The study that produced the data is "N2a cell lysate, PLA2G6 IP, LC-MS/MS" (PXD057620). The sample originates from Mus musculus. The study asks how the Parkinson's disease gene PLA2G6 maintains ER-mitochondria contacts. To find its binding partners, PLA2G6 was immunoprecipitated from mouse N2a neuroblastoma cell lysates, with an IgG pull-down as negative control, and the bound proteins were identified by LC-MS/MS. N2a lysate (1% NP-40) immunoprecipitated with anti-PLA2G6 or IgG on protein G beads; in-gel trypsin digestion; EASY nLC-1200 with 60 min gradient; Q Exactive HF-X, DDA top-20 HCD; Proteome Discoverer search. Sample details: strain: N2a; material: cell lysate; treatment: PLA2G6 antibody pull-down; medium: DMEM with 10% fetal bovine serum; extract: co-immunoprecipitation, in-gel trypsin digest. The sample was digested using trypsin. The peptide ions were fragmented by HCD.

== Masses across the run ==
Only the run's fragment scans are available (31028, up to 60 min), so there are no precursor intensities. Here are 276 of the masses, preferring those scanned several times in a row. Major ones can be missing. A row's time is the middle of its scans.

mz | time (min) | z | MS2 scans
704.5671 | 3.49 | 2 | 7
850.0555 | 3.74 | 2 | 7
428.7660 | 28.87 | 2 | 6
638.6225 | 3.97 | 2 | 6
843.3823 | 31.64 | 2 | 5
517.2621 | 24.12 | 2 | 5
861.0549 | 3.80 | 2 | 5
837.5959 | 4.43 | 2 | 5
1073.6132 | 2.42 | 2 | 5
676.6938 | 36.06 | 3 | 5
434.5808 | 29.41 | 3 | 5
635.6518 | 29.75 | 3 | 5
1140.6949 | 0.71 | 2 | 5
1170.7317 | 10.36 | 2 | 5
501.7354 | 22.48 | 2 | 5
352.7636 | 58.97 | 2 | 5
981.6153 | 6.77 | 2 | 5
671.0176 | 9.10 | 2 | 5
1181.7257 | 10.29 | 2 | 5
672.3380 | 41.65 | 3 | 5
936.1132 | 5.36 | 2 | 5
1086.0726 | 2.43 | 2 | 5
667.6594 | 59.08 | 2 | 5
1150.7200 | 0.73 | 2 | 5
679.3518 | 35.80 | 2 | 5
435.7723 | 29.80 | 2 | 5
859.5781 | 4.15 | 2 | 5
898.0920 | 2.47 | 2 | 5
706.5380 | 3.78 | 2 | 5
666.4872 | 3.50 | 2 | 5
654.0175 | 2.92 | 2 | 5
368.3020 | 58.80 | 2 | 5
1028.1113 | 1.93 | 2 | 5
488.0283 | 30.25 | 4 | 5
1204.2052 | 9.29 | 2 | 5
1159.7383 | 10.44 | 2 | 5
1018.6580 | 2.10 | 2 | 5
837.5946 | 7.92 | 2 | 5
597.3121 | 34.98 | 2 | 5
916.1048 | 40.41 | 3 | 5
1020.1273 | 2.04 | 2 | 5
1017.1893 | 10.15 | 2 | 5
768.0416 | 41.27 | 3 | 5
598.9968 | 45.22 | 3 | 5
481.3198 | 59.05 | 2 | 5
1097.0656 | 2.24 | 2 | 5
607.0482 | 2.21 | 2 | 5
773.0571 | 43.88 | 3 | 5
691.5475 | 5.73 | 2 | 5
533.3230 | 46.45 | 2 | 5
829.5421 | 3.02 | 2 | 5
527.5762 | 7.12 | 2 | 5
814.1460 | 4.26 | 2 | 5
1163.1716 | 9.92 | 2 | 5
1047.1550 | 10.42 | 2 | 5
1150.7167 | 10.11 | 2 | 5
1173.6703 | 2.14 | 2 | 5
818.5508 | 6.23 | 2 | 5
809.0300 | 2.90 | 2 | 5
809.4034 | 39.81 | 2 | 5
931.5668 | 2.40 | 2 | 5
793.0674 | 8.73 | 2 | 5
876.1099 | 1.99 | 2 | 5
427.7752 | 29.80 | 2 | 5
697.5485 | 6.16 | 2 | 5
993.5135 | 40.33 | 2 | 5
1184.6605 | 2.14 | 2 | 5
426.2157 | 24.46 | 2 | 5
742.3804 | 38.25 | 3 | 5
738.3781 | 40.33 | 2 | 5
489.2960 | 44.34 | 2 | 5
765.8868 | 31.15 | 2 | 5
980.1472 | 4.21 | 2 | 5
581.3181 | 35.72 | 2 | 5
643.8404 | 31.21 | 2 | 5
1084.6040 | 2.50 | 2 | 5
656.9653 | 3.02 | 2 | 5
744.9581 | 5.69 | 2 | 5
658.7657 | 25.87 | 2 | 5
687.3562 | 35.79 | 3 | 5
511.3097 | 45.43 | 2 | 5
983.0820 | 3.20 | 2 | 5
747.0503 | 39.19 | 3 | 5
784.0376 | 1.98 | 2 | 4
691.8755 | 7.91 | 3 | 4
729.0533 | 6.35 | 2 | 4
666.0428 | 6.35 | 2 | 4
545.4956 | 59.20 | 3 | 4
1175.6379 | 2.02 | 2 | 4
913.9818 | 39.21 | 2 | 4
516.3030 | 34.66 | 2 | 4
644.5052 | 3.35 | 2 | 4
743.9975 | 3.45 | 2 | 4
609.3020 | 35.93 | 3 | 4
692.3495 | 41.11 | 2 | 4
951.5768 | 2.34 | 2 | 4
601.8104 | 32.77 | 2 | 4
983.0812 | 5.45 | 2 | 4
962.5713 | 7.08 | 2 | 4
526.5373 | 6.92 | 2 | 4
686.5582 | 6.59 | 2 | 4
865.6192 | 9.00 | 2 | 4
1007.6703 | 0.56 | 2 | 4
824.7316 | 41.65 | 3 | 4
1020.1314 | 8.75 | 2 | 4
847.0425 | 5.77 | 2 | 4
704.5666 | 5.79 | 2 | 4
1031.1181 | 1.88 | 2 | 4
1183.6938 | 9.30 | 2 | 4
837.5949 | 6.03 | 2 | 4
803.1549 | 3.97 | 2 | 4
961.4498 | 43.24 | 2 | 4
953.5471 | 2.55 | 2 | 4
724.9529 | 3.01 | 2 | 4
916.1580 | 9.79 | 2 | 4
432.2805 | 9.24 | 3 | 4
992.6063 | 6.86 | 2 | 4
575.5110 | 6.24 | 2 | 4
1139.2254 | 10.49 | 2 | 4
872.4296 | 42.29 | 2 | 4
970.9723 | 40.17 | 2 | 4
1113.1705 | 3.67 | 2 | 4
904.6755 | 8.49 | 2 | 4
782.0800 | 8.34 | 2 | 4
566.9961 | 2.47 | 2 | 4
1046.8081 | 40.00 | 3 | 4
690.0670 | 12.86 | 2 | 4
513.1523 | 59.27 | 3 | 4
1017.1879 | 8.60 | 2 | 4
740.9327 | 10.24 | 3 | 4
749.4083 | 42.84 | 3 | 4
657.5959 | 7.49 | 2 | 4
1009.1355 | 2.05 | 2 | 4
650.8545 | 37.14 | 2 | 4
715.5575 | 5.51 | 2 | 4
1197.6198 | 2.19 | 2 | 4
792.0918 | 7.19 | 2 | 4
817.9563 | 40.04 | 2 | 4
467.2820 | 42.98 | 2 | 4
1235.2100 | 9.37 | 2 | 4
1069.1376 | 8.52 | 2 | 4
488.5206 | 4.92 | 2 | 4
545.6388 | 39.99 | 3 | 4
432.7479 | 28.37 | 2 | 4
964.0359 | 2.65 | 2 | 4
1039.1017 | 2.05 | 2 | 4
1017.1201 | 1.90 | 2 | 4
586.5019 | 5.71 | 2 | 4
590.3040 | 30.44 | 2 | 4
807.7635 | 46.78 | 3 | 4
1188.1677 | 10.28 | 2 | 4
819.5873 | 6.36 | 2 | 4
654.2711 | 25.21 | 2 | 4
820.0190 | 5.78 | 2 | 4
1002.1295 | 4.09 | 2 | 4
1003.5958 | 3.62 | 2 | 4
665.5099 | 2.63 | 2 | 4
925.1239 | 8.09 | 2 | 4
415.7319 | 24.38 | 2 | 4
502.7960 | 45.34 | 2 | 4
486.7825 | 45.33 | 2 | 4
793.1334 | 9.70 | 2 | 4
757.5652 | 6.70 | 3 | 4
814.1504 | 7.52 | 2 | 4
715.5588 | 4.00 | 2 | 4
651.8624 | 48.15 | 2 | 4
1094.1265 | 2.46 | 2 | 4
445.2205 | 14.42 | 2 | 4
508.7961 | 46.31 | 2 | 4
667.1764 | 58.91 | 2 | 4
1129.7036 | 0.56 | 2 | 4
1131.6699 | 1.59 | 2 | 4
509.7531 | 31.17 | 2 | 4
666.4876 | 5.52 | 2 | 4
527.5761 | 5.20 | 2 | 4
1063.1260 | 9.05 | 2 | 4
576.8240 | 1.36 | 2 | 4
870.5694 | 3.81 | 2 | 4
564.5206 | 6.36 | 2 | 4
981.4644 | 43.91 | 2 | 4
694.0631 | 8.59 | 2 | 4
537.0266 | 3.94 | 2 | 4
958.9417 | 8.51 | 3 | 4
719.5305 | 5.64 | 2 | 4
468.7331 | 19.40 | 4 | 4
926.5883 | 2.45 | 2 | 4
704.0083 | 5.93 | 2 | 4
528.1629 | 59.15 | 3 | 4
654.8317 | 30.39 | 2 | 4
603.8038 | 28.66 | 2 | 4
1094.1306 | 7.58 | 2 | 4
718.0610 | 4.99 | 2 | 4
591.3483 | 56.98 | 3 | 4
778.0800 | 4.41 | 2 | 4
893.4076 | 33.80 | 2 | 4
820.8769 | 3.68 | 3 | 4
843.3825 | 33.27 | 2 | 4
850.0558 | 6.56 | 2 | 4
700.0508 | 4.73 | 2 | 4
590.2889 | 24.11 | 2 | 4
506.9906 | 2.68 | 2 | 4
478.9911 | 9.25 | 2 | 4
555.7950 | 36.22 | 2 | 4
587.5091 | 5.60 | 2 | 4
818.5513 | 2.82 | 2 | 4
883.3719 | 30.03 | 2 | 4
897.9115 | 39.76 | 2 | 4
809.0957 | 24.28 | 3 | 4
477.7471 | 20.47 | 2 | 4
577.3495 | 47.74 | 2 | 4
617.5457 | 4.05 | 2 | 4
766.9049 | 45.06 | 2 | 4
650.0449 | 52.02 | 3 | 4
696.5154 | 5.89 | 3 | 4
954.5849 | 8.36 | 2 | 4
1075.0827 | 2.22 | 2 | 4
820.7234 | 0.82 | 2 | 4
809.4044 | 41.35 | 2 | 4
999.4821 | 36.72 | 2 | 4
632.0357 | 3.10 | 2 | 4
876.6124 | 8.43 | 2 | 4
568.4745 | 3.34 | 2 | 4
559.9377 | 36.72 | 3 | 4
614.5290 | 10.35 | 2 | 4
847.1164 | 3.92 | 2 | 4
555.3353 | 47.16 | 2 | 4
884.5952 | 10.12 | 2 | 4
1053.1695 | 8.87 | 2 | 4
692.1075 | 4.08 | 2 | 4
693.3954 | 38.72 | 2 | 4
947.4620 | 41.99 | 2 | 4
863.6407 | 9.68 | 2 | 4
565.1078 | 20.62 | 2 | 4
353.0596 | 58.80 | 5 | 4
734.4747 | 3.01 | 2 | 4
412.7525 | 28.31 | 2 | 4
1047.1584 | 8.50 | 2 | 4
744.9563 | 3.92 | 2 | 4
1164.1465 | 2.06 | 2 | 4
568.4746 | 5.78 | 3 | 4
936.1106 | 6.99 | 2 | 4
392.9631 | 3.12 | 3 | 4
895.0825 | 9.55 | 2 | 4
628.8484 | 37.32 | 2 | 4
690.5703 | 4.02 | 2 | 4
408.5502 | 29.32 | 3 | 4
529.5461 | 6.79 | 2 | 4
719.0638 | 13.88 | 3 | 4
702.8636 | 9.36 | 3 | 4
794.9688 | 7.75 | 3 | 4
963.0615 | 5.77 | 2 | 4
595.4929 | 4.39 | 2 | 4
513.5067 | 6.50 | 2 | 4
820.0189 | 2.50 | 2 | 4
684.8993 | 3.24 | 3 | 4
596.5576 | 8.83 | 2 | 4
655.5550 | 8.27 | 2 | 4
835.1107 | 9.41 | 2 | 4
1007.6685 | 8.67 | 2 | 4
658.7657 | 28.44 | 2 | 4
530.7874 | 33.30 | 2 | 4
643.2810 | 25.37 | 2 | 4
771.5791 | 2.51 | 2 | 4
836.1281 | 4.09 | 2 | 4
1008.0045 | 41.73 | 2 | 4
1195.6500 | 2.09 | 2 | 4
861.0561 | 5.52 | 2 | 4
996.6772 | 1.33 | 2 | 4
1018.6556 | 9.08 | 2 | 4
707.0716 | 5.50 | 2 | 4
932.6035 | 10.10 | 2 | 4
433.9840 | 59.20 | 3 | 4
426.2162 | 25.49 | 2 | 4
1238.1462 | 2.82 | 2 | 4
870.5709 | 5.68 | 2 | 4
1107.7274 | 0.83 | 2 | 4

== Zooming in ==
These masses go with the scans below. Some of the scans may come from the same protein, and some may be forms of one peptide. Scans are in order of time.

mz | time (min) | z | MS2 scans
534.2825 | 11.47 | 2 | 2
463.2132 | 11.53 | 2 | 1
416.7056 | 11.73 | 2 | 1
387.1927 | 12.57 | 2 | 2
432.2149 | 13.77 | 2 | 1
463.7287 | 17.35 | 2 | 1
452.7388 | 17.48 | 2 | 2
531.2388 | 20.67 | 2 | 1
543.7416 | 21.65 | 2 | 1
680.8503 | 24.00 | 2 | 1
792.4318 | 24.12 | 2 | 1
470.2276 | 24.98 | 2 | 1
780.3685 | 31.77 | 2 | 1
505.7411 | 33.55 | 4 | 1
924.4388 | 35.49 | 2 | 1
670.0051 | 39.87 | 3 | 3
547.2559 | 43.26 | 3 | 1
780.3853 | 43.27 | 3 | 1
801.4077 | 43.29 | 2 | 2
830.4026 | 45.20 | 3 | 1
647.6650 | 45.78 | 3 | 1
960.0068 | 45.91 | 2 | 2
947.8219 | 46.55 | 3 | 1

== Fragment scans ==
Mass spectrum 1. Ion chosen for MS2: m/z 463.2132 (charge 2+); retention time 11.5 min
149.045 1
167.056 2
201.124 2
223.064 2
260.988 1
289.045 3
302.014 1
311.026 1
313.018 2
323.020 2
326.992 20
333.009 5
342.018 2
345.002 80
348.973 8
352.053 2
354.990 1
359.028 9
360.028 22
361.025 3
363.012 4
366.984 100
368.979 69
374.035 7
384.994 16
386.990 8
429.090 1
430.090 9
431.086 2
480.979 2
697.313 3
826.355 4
Possible identities:
1. VEEEAAQK, carrying a sodium ion in place of a proton (+21.982 Da) at an undetermined site | tentative
From: Myosin-9 (Myh9, Q8VDD5), if the peptide is right
Labelled peaks: 697.313 [y6], 826.355 [y7], 201.124 [a2]

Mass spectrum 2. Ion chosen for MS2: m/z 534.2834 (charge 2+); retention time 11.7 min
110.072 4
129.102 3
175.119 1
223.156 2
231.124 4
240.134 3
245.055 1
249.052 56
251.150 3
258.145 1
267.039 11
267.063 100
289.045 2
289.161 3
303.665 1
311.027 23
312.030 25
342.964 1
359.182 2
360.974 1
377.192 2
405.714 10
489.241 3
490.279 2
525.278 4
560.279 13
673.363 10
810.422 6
Possible identities:
1. EKHLAAENR | confident
From: Myosin-9 (Myh9, Q8VDD5)
Labelled peaks: 175.119 [y1], 289.161 [y2], 489.241 [y4], 560.279 [y5], 673.363 [y6], 810.422 [y7], 405.714 [y7(2+)], 258.145 [b2], 240.134 [b2-H2O], 377.192 [b3-H2O], 490.279 [b4-H2O], 525.278 [precursor-H2O(2+)], 110.072 [H immonium]

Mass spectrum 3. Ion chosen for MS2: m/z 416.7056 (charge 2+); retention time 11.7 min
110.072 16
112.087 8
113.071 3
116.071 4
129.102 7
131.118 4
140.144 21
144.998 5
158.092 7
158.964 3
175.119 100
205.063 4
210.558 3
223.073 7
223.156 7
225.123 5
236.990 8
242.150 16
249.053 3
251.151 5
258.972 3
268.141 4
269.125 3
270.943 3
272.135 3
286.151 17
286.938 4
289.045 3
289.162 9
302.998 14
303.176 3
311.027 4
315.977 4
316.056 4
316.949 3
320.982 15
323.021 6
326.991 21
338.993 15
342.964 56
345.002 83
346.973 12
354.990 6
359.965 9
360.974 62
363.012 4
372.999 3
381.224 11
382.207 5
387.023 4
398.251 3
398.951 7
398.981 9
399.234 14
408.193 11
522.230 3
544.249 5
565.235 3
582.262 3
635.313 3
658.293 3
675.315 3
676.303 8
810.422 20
Possible identities:
1. HLAAENR plus a sodium ion in place of a proton (+21.982 Da), site not determined | fairly confident
From: Myosin-9 (Myh9, Q8VDD5)
Labelled peaks: 175.119 [y1], 289.162 [y2], 582.262 [y5], 251.151 [b2], 544.249 [b5], 658.293 [b6], 158.092 [y1-NH3], 272.135 [y2-NH3], 565.235 [y5-NH3], 223.156 [a2], 408.193 [precursor-NH3(2+)], 110.072 [H immonium], 112.087 [R-NH3 immonium]

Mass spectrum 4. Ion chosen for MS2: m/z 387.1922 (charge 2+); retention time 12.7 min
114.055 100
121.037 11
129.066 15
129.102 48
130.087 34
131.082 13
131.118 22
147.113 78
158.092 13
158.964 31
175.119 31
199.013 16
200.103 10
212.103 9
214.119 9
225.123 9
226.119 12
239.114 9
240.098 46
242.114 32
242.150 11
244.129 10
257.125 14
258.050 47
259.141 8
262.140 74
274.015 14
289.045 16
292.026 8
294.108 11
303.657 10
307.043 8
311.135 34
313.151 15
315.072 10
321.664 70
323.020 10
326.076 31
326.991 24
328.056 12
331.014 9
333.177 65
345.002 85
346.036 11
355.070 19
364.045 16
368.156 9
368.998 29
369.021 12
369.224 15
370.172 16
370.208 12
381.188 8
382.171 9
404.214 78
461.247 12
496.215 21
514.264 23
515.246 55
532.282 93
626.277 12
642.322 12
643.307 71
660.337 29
Possible identities:
1. [Acetyl]-AQQAADK | confident
From: Myosin-9 (Myh9, Q8VDD5)
Labelled peaks: 147.113 [y1], 262.140 [y2], 333.177 [y3], 404.214 [y4], 660.337 [y6], 114.055 [b1], 242.114 [b2], 370.172 [b3], 129.102 [y1-H2O], 130.087 [y1-NH3], 244.129 [y2-H2O], 514.264 [y5-H2O], 515.246 [y5-NH3], 642.322 [y6-H2O], 643.307 [y6-NH3], 321.664 [y6-H2O(2+)], 214.119 [a2], 200.103 [int. QA], 257.125 [int. QQ]

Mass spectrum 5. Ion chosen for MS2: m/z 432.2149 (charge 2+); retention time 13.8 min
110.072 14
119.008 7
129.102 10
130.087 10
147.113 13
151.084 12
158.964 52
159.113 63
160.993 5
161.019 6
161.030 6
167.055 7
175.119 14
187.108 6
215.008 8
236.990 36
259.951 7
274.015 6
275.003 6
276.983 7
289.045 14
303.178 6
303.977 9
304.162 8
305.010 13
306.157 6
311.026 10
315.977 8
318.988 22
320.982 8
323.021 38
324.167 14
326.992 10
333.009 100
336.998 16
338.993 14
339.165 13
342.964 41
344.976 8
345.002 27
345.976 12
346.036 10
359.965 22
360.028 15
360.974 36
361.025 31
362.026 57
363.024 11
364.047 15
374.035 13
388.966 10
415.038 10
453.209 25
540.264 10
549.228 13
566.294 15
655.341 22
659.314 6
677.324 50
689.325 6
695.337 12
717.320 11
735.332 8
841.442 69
Possible identities:
1. SVHELEK + a sodium ion in place of a proton (+21.982 Da) (site open) | fairly confident
From: Myosin-9 (Myh9, Q8VDD5)
Labelled peaks: 147.113 [y1], 540.264 [y4], 677.324 [y5], 339.165 [y5(2+)], 187.108 [b2], 324.167 [b3], 453.209 [b4], 566.294 [b5], 717.320 [b6], 129.102 [y1-H2O], 130.087 [y1-NH3], 659.314 [y5-H2O], 306.157 [b3-H2O], 159.113 [a2], 689.325 [a6], 110.072 [H immonium]

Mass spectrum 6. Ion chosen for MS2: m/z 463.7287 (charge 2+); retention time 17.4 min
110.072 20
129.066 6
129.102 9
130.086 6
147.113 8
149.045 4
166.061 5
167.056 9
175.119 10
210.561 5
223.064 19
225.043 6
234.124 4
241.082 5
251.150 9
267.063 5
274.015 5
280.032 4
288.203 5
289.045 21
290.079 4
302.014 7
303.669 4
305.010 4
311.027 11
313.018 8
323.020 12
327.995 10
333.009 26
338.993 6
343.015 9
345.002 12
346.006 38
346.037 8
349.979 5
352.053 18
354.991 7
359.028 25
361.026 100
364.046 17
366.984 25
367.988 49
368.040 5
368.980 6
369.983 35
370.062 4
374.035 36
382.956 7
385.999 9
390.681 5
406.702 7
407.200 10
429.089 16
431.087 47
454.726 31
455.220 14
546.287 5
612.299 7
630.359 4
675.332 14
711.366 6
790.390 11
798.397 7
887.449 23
Possible identities:
1. QSVSNLEK plus a sodium ion in place of a proton (+21.982 Da), site not determined | tentative
From: Myosin-9 (Myh9, Q8VDD5), if the peptide is right
Labelled peaks: 147.113 [y1], 612.299 [y5], 711.366 [y6], 798.397 [y7], 129.102 [y1-H2O], 130.086 [y1-NH3], 454.726 [precursor-H2O(2+)], 455.220 [precursor-NH3(2+)]

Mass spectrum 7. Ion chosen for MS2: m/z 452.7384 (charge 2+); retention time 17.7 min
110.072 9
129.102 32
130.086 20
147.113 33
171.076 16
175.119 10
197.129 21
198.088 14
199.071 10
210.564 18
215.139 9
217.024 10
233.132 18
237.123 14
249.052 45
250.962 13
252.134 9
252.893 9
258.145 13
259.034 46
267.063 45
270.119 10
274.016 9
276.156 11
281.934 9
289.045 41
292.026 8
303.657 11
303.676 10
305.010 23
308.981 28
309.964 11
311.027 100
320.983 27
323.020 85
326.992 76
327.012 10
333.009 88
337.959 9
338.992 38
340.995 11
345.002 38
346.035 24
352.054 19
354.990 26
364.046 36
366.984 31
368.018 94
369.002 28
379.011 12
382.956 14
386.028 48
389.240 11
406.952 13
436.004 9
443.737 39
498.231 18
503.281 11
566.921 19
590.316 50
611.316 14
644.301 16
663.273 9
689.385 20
Possible identities:
1. QSVSNLEK | confident
From: Myosin-9 (Myh9, Q8VDD5)
Labelled peaks: 147.113 [y1], 276.156 [y2], 389.240 [y3], 503.281 [y4], 590.316 [y5], 689.385 [y6], 129.102 [y1-H2O], 130.086 [y1-NH3], 258.145 [y2-H2O], 198.088 [b2-H2O], 199.071 [b2-NH3], 498.231 [b5-H2O], 611.316 [b6-H2O], 443.737 [precursor-H2O(2+)]

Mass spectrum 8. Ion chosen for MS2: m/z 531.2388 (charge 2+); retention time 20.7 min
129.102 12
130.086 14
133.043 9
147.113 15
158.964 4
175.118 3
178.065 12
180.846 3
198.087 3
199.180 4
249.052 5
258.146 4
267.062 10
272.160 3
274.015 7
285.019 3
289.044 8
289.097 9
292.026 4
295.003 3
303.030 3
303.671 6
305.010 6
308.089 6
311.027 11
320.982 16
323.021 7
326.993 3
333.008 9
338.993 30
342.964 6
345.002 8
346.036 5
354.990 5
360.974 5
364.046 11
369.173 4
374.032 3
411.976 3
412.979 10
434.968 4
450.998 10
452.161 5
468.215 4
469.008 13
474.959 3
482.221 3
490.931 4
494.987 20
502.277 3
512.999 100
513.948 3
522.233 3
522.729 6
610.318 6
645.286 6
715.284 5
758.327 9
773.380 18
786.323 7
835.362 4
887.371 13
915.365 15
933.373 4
Possible identities:
1. C[Carbamidomethyl]QYLQAEK + a sodium ion in place of a proton (+21.982 Da) (site open) | fairly confident
From: Myosin-9 (Myh9, Q8VDD5)
Labelled peaks: 147.113 [y1], 369.173 [y3], 610.318 [y5], 773.380 [y6], 289.097 [b2], 452.161 [b3], 915.365 [b7], 129.102 [y1-H2O], 130.086 [y1-NH3], 133.043 [a1], 887.371 [a7], 522.233 [precursor-H2O(2+)], 522.729 [precursor-NH3(2+)]

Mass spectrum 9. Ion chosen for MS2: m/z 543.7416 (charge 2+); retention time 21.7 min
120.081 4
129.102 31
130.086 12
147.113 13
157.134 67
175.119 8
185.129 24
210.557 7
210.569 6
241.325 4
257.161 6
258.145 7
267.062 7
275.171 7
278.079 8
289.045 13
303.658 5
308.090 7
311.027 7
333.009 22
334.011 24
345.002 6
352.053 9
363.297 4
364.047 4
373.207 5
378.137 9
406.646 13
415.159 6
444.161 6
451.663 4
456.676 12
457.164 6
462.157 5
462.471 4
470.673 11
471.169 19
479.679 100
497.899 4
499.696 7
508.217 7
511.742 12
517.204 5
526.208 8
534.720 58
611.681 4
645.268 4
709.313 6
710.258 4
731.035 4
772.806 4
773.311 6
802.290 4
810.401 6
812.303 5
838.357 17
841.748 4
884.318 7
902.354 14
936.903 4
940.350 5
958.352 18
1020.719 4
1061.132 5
Possible identities:
1. ALEEAM[Oxidation]EQK + a sodium ion in place of a proton (+21.982 Da) (site open) | fairly confident
From: Myosin-9 (Myh9, Q8VDD5)
Labelled peaks: 147.113 [y1], 275.171 [y2], 773.311 [y6], 902.354 [y7], 508.217 [y8(2+)], 185.129 [b2], 812.303 [b7], 129.102 [y1-H2O], 130.086 [y1-NH3], 257.161 [y2-H2O], 258.145 [y2-NH3], 709.313 [y6-CH4SO], 838.357 [y7-CH4SO], 157.134 [a2], 511.742 [precursor-CH4SO(2+)]

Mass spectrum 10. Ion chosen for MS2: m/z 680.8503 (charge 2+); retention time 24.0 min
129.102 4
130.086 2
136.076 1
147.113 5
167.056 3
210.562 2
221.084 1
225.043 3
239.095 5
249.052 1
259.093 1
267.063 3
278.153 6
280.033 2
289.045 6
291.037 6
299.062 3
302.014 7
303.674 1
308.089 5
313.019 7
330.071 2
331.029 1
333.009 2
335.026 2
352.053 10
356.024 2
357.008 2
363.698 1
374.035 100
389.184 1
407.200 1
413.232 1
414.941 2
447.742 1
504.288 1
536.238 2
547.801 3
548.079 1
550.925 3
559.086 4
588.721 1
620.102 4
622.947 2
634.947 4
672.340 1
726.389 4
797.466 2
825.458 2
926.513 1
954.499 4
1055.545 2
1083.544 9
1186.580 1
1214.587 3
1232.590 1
Possible identities:
1. RALEQQVEEMK | confident
From: Myosin-9 (Myh9, Q8VDD5)
Labelled peaks: 147.113 [y1], 278.153 [y2], 407.200 [y3], 536.238 [y4], 726.389 [b6], 363.698 [b6(2+)], 825.458 [b7], 413.232 [b7(2+)], 954.499 [b8], 1083.544 [b9], 1214.587 [b10], 129.102 [y1-H2O], 130.086 [y1-NH3], 389.184 [y3-H2O], 1186.580 [y10-H2O], 797.466 [a7], 1055.545 [a9], 672.340 [precursor-NH3(2+)]

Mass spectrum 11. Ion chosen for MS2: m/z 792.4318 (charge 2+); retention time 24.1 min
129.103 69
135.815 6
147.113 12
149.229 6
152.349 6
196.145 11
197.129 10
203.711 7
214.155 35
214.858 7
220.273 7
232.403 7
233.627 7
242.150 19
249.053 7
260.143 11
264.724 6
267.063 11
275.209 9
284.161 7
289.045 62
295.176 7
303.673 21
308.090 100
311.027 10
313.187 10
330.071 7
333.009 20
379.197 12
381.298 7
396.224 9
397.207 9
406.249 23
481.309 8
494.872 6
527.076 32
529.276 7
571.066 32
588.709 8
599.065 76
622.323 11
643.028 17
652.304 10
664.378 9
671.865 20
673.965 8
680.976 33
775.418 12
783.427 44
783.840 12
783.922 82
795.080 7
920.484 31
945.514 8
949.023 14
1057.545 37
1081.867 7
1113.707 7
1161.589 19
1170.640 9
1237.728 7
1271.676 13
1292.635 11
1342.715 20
Possible identities:
1. QIATLHAQVTDMKK | confident
From: Myosin-9 (Myh9, Q8VDD5)
Labelled peaks: 147.113 [y1], 275.209 [y2], 406.249 [y3], 622.323 [y5], 920.484 [y8], 1057.545 [y9], 529.276 [y9(2+)], 1170.640 [y10], 1271.676 [y11], 1342.715 [y12], 671.865 [y12(2+)], 242.150 [b2], 313.187 [b3], 664.378 [b6], 129.103 [y1-H2O], 295.176 [b3-H2O], 396.224 [b4-H2O], 397.207 [b4-NH3], 945.514 [b9-NH3], 1161.589 [b11-NH3], 1292.635 [b12-NH3], 214.155 [a2], 783.427 [precursor-H2O(2+)], 783.922 [precursor-NH3(2+)]

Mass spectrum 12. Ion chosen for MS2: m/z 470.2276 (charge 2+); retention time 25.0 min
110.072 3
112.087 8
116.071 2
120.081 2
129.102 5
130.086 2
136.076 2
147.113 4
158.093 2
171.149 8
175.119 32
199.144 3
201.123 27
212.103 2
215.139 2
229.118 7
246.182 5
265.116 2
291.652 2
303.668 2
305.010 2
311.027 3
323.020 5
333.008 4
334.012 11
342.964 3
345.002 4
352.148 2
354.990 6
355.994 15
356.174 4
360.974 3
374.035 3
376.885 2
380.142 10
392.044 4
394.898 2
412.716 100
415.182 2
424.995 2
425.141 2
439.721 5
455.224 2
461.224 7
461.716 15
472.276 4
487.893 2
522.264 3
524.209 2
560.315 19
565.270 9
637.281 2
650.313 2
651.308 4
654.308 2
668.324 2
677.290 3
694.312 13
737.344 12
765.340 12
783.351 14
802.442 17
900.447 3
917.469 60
Possible identities:
1. DLEGLSQR plus a sodium ion in place of a proton (+21.982 Da), site not determined | fairly confident
From: Myosin-9 (Myh9, Q8VDD5)
Labelled peaks: 175.119 [y1], 560.315 [y5], 356.174 [y6(2+)], 412.716 [y7(2+)], 229.118 [b2], 380.142 [b3], 637.281 [b6], 765.340 [b7], 158.093 [y1-NH3], 694.312 [y6-NH3], 201.123 [a2], 352.148 [a3], 737.344 [a7], 461.224 [precursor-H2O(2+)], 461.716 [precursor-NH3(2+)], 265.116 [int. LE[Cation:Na]], 112.087 [R-NH3 immonium]

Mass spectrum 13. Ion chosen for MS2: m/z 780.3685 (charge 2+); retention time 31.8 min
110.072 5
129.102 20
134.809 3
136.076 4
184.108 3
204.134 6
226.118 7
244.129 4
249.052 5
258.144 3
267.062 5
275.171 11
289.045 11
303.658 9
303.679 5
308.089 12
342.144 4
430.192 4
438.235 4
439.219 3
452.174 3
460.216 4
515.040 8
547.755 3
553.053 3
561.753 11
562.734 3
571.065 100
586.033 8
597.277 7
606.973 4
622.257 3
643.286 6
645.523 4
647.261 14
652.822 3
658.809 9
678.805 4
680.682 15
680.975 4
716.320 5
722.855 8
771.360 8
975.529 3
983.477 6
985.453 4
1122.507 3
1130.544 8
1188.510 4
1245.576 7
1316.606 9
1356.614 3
Possible identities: unknown

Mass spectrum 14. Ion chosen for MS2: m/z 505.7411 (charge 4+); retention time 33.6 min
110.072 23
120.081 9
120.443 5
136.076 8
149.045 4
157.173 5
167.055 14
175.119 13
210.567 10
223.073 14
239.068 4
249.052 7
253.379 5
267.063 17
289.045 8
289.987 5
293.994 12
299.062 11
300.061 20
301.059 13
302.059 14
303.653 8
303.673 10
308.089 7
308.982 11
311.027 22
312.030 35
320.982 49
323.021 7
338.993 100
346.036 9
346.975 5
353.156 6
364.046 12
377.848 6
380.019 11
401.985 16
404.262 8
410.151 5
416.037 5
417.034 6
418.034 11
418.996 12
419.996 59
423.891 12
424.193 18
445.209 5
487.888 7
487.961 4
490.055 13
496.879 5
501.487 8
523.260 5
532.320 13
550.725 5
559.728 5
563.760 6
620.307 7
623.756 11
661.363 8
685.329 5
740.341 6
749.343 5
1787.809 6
Possible identities:
1. HSQAVEELADQLEQTKR plus a calcium ion in place of two protons (+37.947 Da), site not determined | fairly confident
From: Myosin-9 (Myh9, Q8VDD5)
Labelled peaks: 175.119 [y1], 404.262 [y3], 532.320 [y4], 661.363 [y5], 563.760 [y9(2+)], 620.307 [y10(2+)], 749.343 [y12(2+)], 353.156 [b3], 424.193 [b4], 523.260 [b5], 559.728 [b10(2+)], 623.756 [b11(2+)], 740.341 [y12-H2O(2+)], 550.725 [b10-H2O(2+)], 501.487 [precursor-NH3(4+)], 110.072 [H immonium]

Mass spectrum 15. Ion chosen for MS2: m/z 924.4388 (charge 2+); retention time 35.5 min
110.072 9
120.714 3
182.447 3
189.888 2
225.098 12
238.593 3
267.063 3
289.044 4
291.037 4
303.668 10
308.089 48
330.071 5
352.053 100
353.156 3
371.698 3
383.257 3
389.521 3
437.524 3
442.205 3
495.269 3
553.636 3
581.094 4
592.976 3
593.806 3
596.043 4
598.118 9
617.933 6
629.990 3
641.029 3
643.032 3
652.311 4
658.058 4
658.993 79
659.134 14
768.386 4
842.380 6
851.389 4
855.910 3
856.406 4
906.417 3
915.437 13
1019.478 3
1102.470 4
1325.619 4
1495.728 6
Possible identities:
1. HSQAVEELADQLEQTK with a sodium ion in place of a proton (+21.982 Da) (unlocalised) | tentative
From: Myosin-9 (Myh9, Q8VDD5), if the peptide is right
Labelled peaks: 1325.619 [y11], 1495.728 [y13], 855.910 [y15(2+)], 225.098 [b2], 353.156 [b3], 652.311 [b6], 1102.470 [b10], 851.389 [b15(2+)], 842.380 [b15-H2O(2+)], 915.437 [precursor-H2O(2+)], 110.072 [H immonium], 856.406 [y15(2+) iso1]

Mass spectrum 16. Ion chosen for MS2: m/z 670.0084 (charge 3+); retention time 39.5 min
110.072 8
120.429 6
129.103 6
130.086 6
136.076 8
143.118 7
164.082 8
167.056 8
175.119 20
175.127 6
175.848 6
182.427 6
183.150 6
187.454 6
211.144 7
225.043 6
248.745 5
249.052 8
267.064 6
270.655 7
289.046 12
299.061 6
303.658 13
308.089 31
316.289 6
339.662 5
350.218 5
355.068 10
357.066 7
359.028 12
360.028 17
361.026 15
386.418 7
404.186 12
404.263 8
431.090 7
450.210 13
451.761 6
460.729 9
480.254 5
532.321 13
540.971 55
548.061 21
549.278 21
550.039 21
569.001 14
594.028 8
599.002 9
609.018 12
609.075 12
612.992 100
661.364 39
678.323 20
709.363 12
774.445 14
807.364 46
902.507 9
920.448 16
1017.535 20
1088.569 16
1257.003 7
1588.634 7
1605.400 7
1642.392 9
Relative to scan 14, this peptide measures about 11.93 Da lighter. The peaks in common include that scan's y1, y3, y4 and y5.
Possible identities:
1. [Delta:H(2)C(2)]-HSQAVEELADQLEQTKR | leaning
From: Myosin-9 (Myh9, Q8VDD5), if the peptide is right
Labelled peaks: 175.119 [y1], 404.263 [y3], 532.321 [y4], 661.364 [y5], 774.445 [y6], 902.507 [y7], 451.761 [y7(2+)], 1017.535 [y8], 1088.569 [y9], 164.082 [b1], 450.210 [b4], 549.278 [b5], 678.323 [b6], 339.662 [b6(2+)], 807.364 [b7], 404.186 [b7(2+)], 920.448 [b8], 460.729 [b8(2+)], 110.072 [H immonium]

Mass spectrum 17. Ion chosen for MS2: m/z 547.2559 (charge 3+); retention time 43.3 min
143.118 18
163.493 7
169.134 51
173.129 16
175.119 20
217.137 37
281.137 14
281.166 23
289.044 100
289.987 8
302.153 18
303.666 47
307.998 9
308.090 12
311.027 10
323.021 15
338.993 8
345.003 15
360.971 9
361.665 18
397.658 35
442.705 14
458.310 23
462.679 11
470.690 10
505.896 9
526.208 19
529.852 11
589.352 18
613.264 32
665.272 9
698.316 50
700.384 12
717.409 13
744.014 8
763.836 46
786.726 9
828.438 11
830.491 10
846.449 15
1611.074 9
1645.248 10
Possible identities:
1. IMGIPEDEQMGLLR with a calcium ion in place of two protons (+37.947 Da); the site is not settled | fairly confident
From: Myosin-9 (Myh9, Q8VDD5)
Labelled peaks: 175.119 [y1], 458.310 [y4], 589.352 [y5], 717.409 [y6], 846.449 [y7], 613.264 [y10(2+)], 698.316 [y12(2+)], 763.836 [y13(2+)], 302.153 [b3], 700.384 [y6-NH3], 828.438 [y7-H2O], 217.137 [a2]

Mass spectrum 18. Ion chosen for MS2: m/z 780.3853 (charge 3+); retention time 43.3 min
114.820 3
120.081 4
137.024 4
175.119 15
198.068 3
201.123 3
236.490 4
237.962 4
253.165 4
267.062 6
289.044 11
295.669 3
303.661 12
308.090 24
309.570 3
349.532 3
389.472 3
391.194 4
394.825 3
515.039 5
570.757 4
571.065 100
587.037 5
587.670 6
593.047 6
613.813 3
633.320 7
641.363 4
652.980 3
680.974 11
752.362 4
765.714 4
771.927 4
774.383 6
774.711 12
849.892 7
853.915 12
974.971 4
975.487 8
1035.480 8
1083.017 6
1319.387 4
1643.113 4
Possible identities:
1. IRELETQISELQEDLESER and a sodium ion in place of a proton (+21.982 Da), position not fixed by the fragments | tentative
From: Myosin-9 (Myh9, Q8VDD5), if the peptide is right
Labelled peaks: 175.119 [y1], 391.194 [y3], 633.320 [y5], 570.757 [y9(2+)], 849.892 [y14(2+)], 1035.480 [y17(2+)], 641.363 [b5], 853.915 [b14(2+)], 974.971 [b16(2+)], 1083.017 [b18(2+)], 253.165 [b2-NH3], 774.383 [precursor-H2O(3+)], 774.711 [precursor-NH3(3+)]

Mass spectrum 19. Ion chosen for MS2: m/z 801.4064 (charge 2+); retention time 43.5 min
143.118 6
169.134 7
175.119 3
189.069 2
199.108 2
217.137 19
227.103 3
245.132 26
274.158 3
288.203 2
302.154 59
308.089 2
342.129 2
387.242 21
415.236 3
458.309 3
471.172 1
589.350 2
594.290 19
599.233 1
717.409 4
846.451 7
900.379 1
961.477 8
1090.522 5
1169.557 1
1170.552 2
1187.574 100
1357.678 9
Relative to scan 17, the neutral mass is about 37.95 Da lighter. The peaks in common include scan 17's b3, y1, y4, y5, y6 and y7. Shifted by that mass, divided by the ion's charge: that scan's y10(2+) to 594.290.
Possible identities:
1. IMGIPEDEQMGLLR | confident
From: Myosin-9 (Myh9, Q8VDD5)
Labelled peaks: 175.119 [y1], 288.203 [y2], 458.309 [y4], 589.350 [y5], 717.409 [y6], 846.451 [y7], 961.477 [y8], 1090.522 [y9], 1187.574 [y10], 594.290 [y10(2+)], 1357.678 [y12], 245.132 [b2], 302.154 [b3], 415.236 [b4], 1169.557 [y10-H2O], 1170.552 [y10-NH3], 217.137 [a2], 274.158 [a3], 387.242 [a4], 189.069 [int. MG], 199.108 [int. PE-CO], 227.103 [int. PE], 342.129 [int. PED], 471.172 [int. PEDE], 599.233 [int. PEDEQ]

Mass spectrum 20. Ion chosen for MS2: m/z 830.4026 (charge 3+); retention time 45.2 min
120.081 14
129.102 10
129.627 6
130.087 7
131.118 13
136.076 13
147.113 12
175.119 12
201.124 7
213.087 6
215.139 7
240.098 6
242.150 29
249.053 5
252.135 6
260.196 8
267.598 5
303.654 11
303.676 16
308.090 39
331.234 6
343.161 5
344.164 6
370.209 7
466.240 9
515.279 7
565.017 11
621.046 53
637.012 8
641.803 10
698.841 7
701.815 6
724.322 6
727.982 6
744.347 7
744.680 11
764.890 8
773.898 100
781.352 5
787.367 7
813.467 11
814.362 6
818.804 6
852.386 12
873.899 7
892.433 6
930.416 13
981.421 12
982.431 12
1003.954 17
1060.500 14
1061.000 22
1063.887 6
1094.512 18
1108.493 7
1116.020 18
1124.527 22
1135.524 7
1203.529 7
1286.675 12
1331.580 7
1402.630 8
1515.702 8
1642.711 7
Possible identities: no confident match

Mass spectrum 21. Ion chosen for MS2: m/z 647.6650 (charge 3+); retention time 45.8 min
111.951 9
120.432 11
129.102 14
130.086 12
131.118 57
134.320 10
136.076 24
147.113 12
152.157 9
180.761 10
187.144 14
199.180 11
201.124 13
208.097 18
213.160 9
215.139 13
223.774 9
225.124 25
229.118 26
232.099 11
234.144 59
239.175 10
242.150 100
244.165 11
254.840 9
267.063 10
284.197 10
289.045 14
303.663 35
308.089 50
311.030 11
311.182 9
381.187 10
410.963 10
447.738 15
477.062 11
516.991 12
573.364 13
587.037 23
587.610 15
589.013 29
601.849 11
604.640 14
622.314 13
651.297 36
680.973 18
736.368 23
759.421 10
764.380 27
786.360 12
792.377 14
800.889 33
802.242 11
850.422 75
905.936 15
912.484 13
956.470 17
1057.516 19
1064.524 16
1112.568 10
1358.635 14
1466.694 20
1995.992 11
Possible identities: no confident match

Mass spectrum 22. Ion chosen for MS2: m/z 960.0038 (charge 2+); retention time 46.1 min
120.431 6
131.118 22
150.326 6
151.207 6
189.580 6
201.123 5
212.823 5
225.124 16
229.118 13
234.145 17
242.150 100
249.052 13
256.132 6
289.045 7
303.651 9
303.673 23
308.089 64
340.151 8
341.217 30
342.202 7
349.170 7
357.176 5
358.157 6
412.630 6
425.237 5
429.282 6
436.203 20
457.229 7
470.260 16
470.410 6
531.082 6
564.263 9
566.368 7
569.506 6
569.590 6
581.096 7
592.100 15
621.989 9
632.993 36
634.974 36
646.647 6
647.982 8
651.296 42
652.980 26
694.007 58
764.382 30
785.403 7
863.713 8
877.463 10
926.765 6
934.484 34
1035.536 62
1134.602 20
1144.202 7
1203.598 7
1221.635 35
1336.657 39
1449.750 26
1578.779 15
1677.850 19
Possible identities:
1. LQVELDSVTGLLSQSDSK | confident
From: Myosin-9 (Myh9, Q8VDD5)
Labelled peaks: 234.145 [y2], 349.170 [y3], 436.203 [y4], 564.263 [y5], 651.296 [y6], 764.382 [y7], 877.463 [y8], 934.484 [y9], 1035.536 [y10], 1134.602 [y11], 1221.635 [y12], 1336.657 [y13], 1449.750 [y14], 1578.779 [y15], 1677.850 [y16], 242.150 [b2], 341.217 [b3], 470.260 [b4], 785.403 [b7], 225.124 [b2-NH3], 201.123 [int. VT], 229.118 [int. VE], 342.202 [int. VEL], 357.176 [int. QVE], 457.229 [int. VELD]

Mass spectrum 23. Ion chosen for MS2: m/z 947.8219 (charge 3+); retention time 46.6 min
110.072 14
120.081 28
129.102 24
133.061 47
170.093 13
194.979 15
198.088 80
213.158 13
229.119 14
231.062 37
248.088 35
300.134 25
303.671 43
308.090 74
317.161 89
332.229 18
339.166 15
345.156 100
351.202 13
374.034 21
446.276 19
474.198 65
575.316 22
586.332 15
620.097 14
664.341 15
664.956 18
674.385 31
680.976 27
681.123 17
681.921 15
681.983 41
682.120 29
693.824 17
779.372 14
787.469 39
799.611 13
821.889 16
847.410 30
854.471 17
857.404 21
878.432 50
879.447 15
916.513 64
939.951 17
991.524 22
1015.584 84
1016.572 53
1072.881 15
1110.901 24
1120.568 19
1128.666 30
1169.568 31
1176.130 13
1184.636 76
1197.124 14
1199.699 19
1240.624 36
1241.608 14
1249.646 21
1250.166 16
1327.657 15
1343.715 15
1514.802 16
Possible identities:
1. [Delta:H(2)C(2)]-NGFEPASLKEEVGEEAIVELVENGKK | fairly confident
From: Myosin-9 (Myh9, Q8VDD5)
Labelled peaks: 332.229 [y3], 446.276 [y4], 575.316 [y5], 674.385 [y6], 787.469 [y7], 916.513 [y8], 1015.584 [y9], 1128.666 [y10], 1199.699 [y11], 1514.802 [y14], 1184.636 [y22(2+)], 198.088 [b2], 345.156 [b3], 474.198 [b4], 1327.657 [b12], 821.889 [b15(2+)], 857.404 [b16(2+)], 129.102 [y1-H2O], 991.524 [y18-H2O(2+)], 1176.130 [y22-NH3(2+)], 170.093 [a2], 317.161 [a3], 213.158 [int. IV], 229.119 [int. EV], 120.081 [F immonium]

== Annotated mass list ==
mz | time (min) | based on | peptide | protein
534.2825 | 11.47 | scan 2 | EKHLAAENR | Myh9
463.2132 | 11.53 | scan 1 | VEEEAAQK with a sodium ion in place of a proton (+21.982 Da) (unlocalised) (only a guess) | Myh9, if the peptide is right
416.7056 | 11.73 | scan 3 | HLAAENR and a sodium ion in place of a proton (+21.982 Da), position not fixed by the fragments | Myh9
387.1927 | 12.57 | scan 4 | [Acetyl]-AQQAADK | Myh9
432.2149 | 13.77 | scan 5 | SVHELEK, carrying a sodium ion in place of a proton (+21.982 Da) at an undetermined site | Myh9
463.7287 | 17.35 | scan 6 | QSVSNLEK with a sodium ion in place of a proton (+21.982 Da); the site is not settled (only a guess) | Myh9, if the peptide is right
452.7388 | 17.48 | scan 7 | QSVSNLEK | Myh9
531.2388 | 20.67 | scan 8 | C[Carbamidomethyl]QYLQAEK with a sodium ion in place of a proton (+21.982 Da); the site is not settled | Myh9
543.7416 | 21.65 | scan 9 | ALEEAM[Oxidation]EQK with a sodium ion in place of a proton (+21.982 Da) (unlocalised) | Myh9
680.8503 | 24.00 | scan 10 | RALEQQVEEMK | Myh9
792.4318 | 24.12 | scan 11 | QIATLHAQVTDMKK | Myh9
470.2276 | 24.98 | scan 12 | DLEGLSQR with a sodium ion in place of a proton (+21.982 Da) (unlocalised) | Myh9
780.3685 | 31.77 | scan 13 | unassigned | -
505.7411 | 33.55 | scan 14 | HSQAVEELADQLEQTKR plus a calcium ion in place of two protons (+37.947 Da), site not determined | Myh9
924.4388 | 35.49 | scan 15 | HSQAVEELADQLEQTK and a sodium ion in place of a proton (+21.982 Da), position not fixed by the fragments (only a guess) | Myh9, if the peptide is right
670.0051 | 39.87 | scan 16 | [Delta:H(2)C(2)]-HSQAVEELADQLEQTKR (uncertain) | Myh9, if the peptide is right
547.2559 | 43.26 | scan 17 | IMGIPEDEQMGLLR + a calcium ion in place of two protons (+37.947 Da) (site open) | Myh9
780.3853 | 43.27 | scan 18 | IRELETQISELQEDLESER with a sodium ion in place of a proton (+21.982 Da) (unlocalised) (only a guess) | Myh9, if the peptide is right
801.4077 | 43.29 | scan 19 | IMGIPEDEQMGLLR | Myh9
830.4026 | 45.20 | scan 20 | unassigned | -
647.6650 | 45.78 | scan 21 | unassigned | -
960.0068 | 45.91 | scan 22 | LQVELDSVTGLLSQSDSK | Myh9
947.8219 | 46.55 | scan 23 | [Delta:H(2)C(2)]-NGFEPASLKEEVGEEAIVELVENGKK | Myh9

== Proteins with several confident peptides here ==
- Scans 2, 3, 4, 5, 7, 8, 9, 10, 11, 12, 14, 17, 19, 22 and 23: 14 peptides of Myosin-9 (Myh9, Q8VDD5). These scans cover residues 2-8, 39-64, 328-341, 859-867, 931-938, 1194-1210, 1278-1295, 1358-1371, 1393-1400, 1434-1441, 1484-1492, 1519-1525 and 1528-1538 of its 1960 residues. Scans 1, 6, 15, 16 and 18 may belong here too.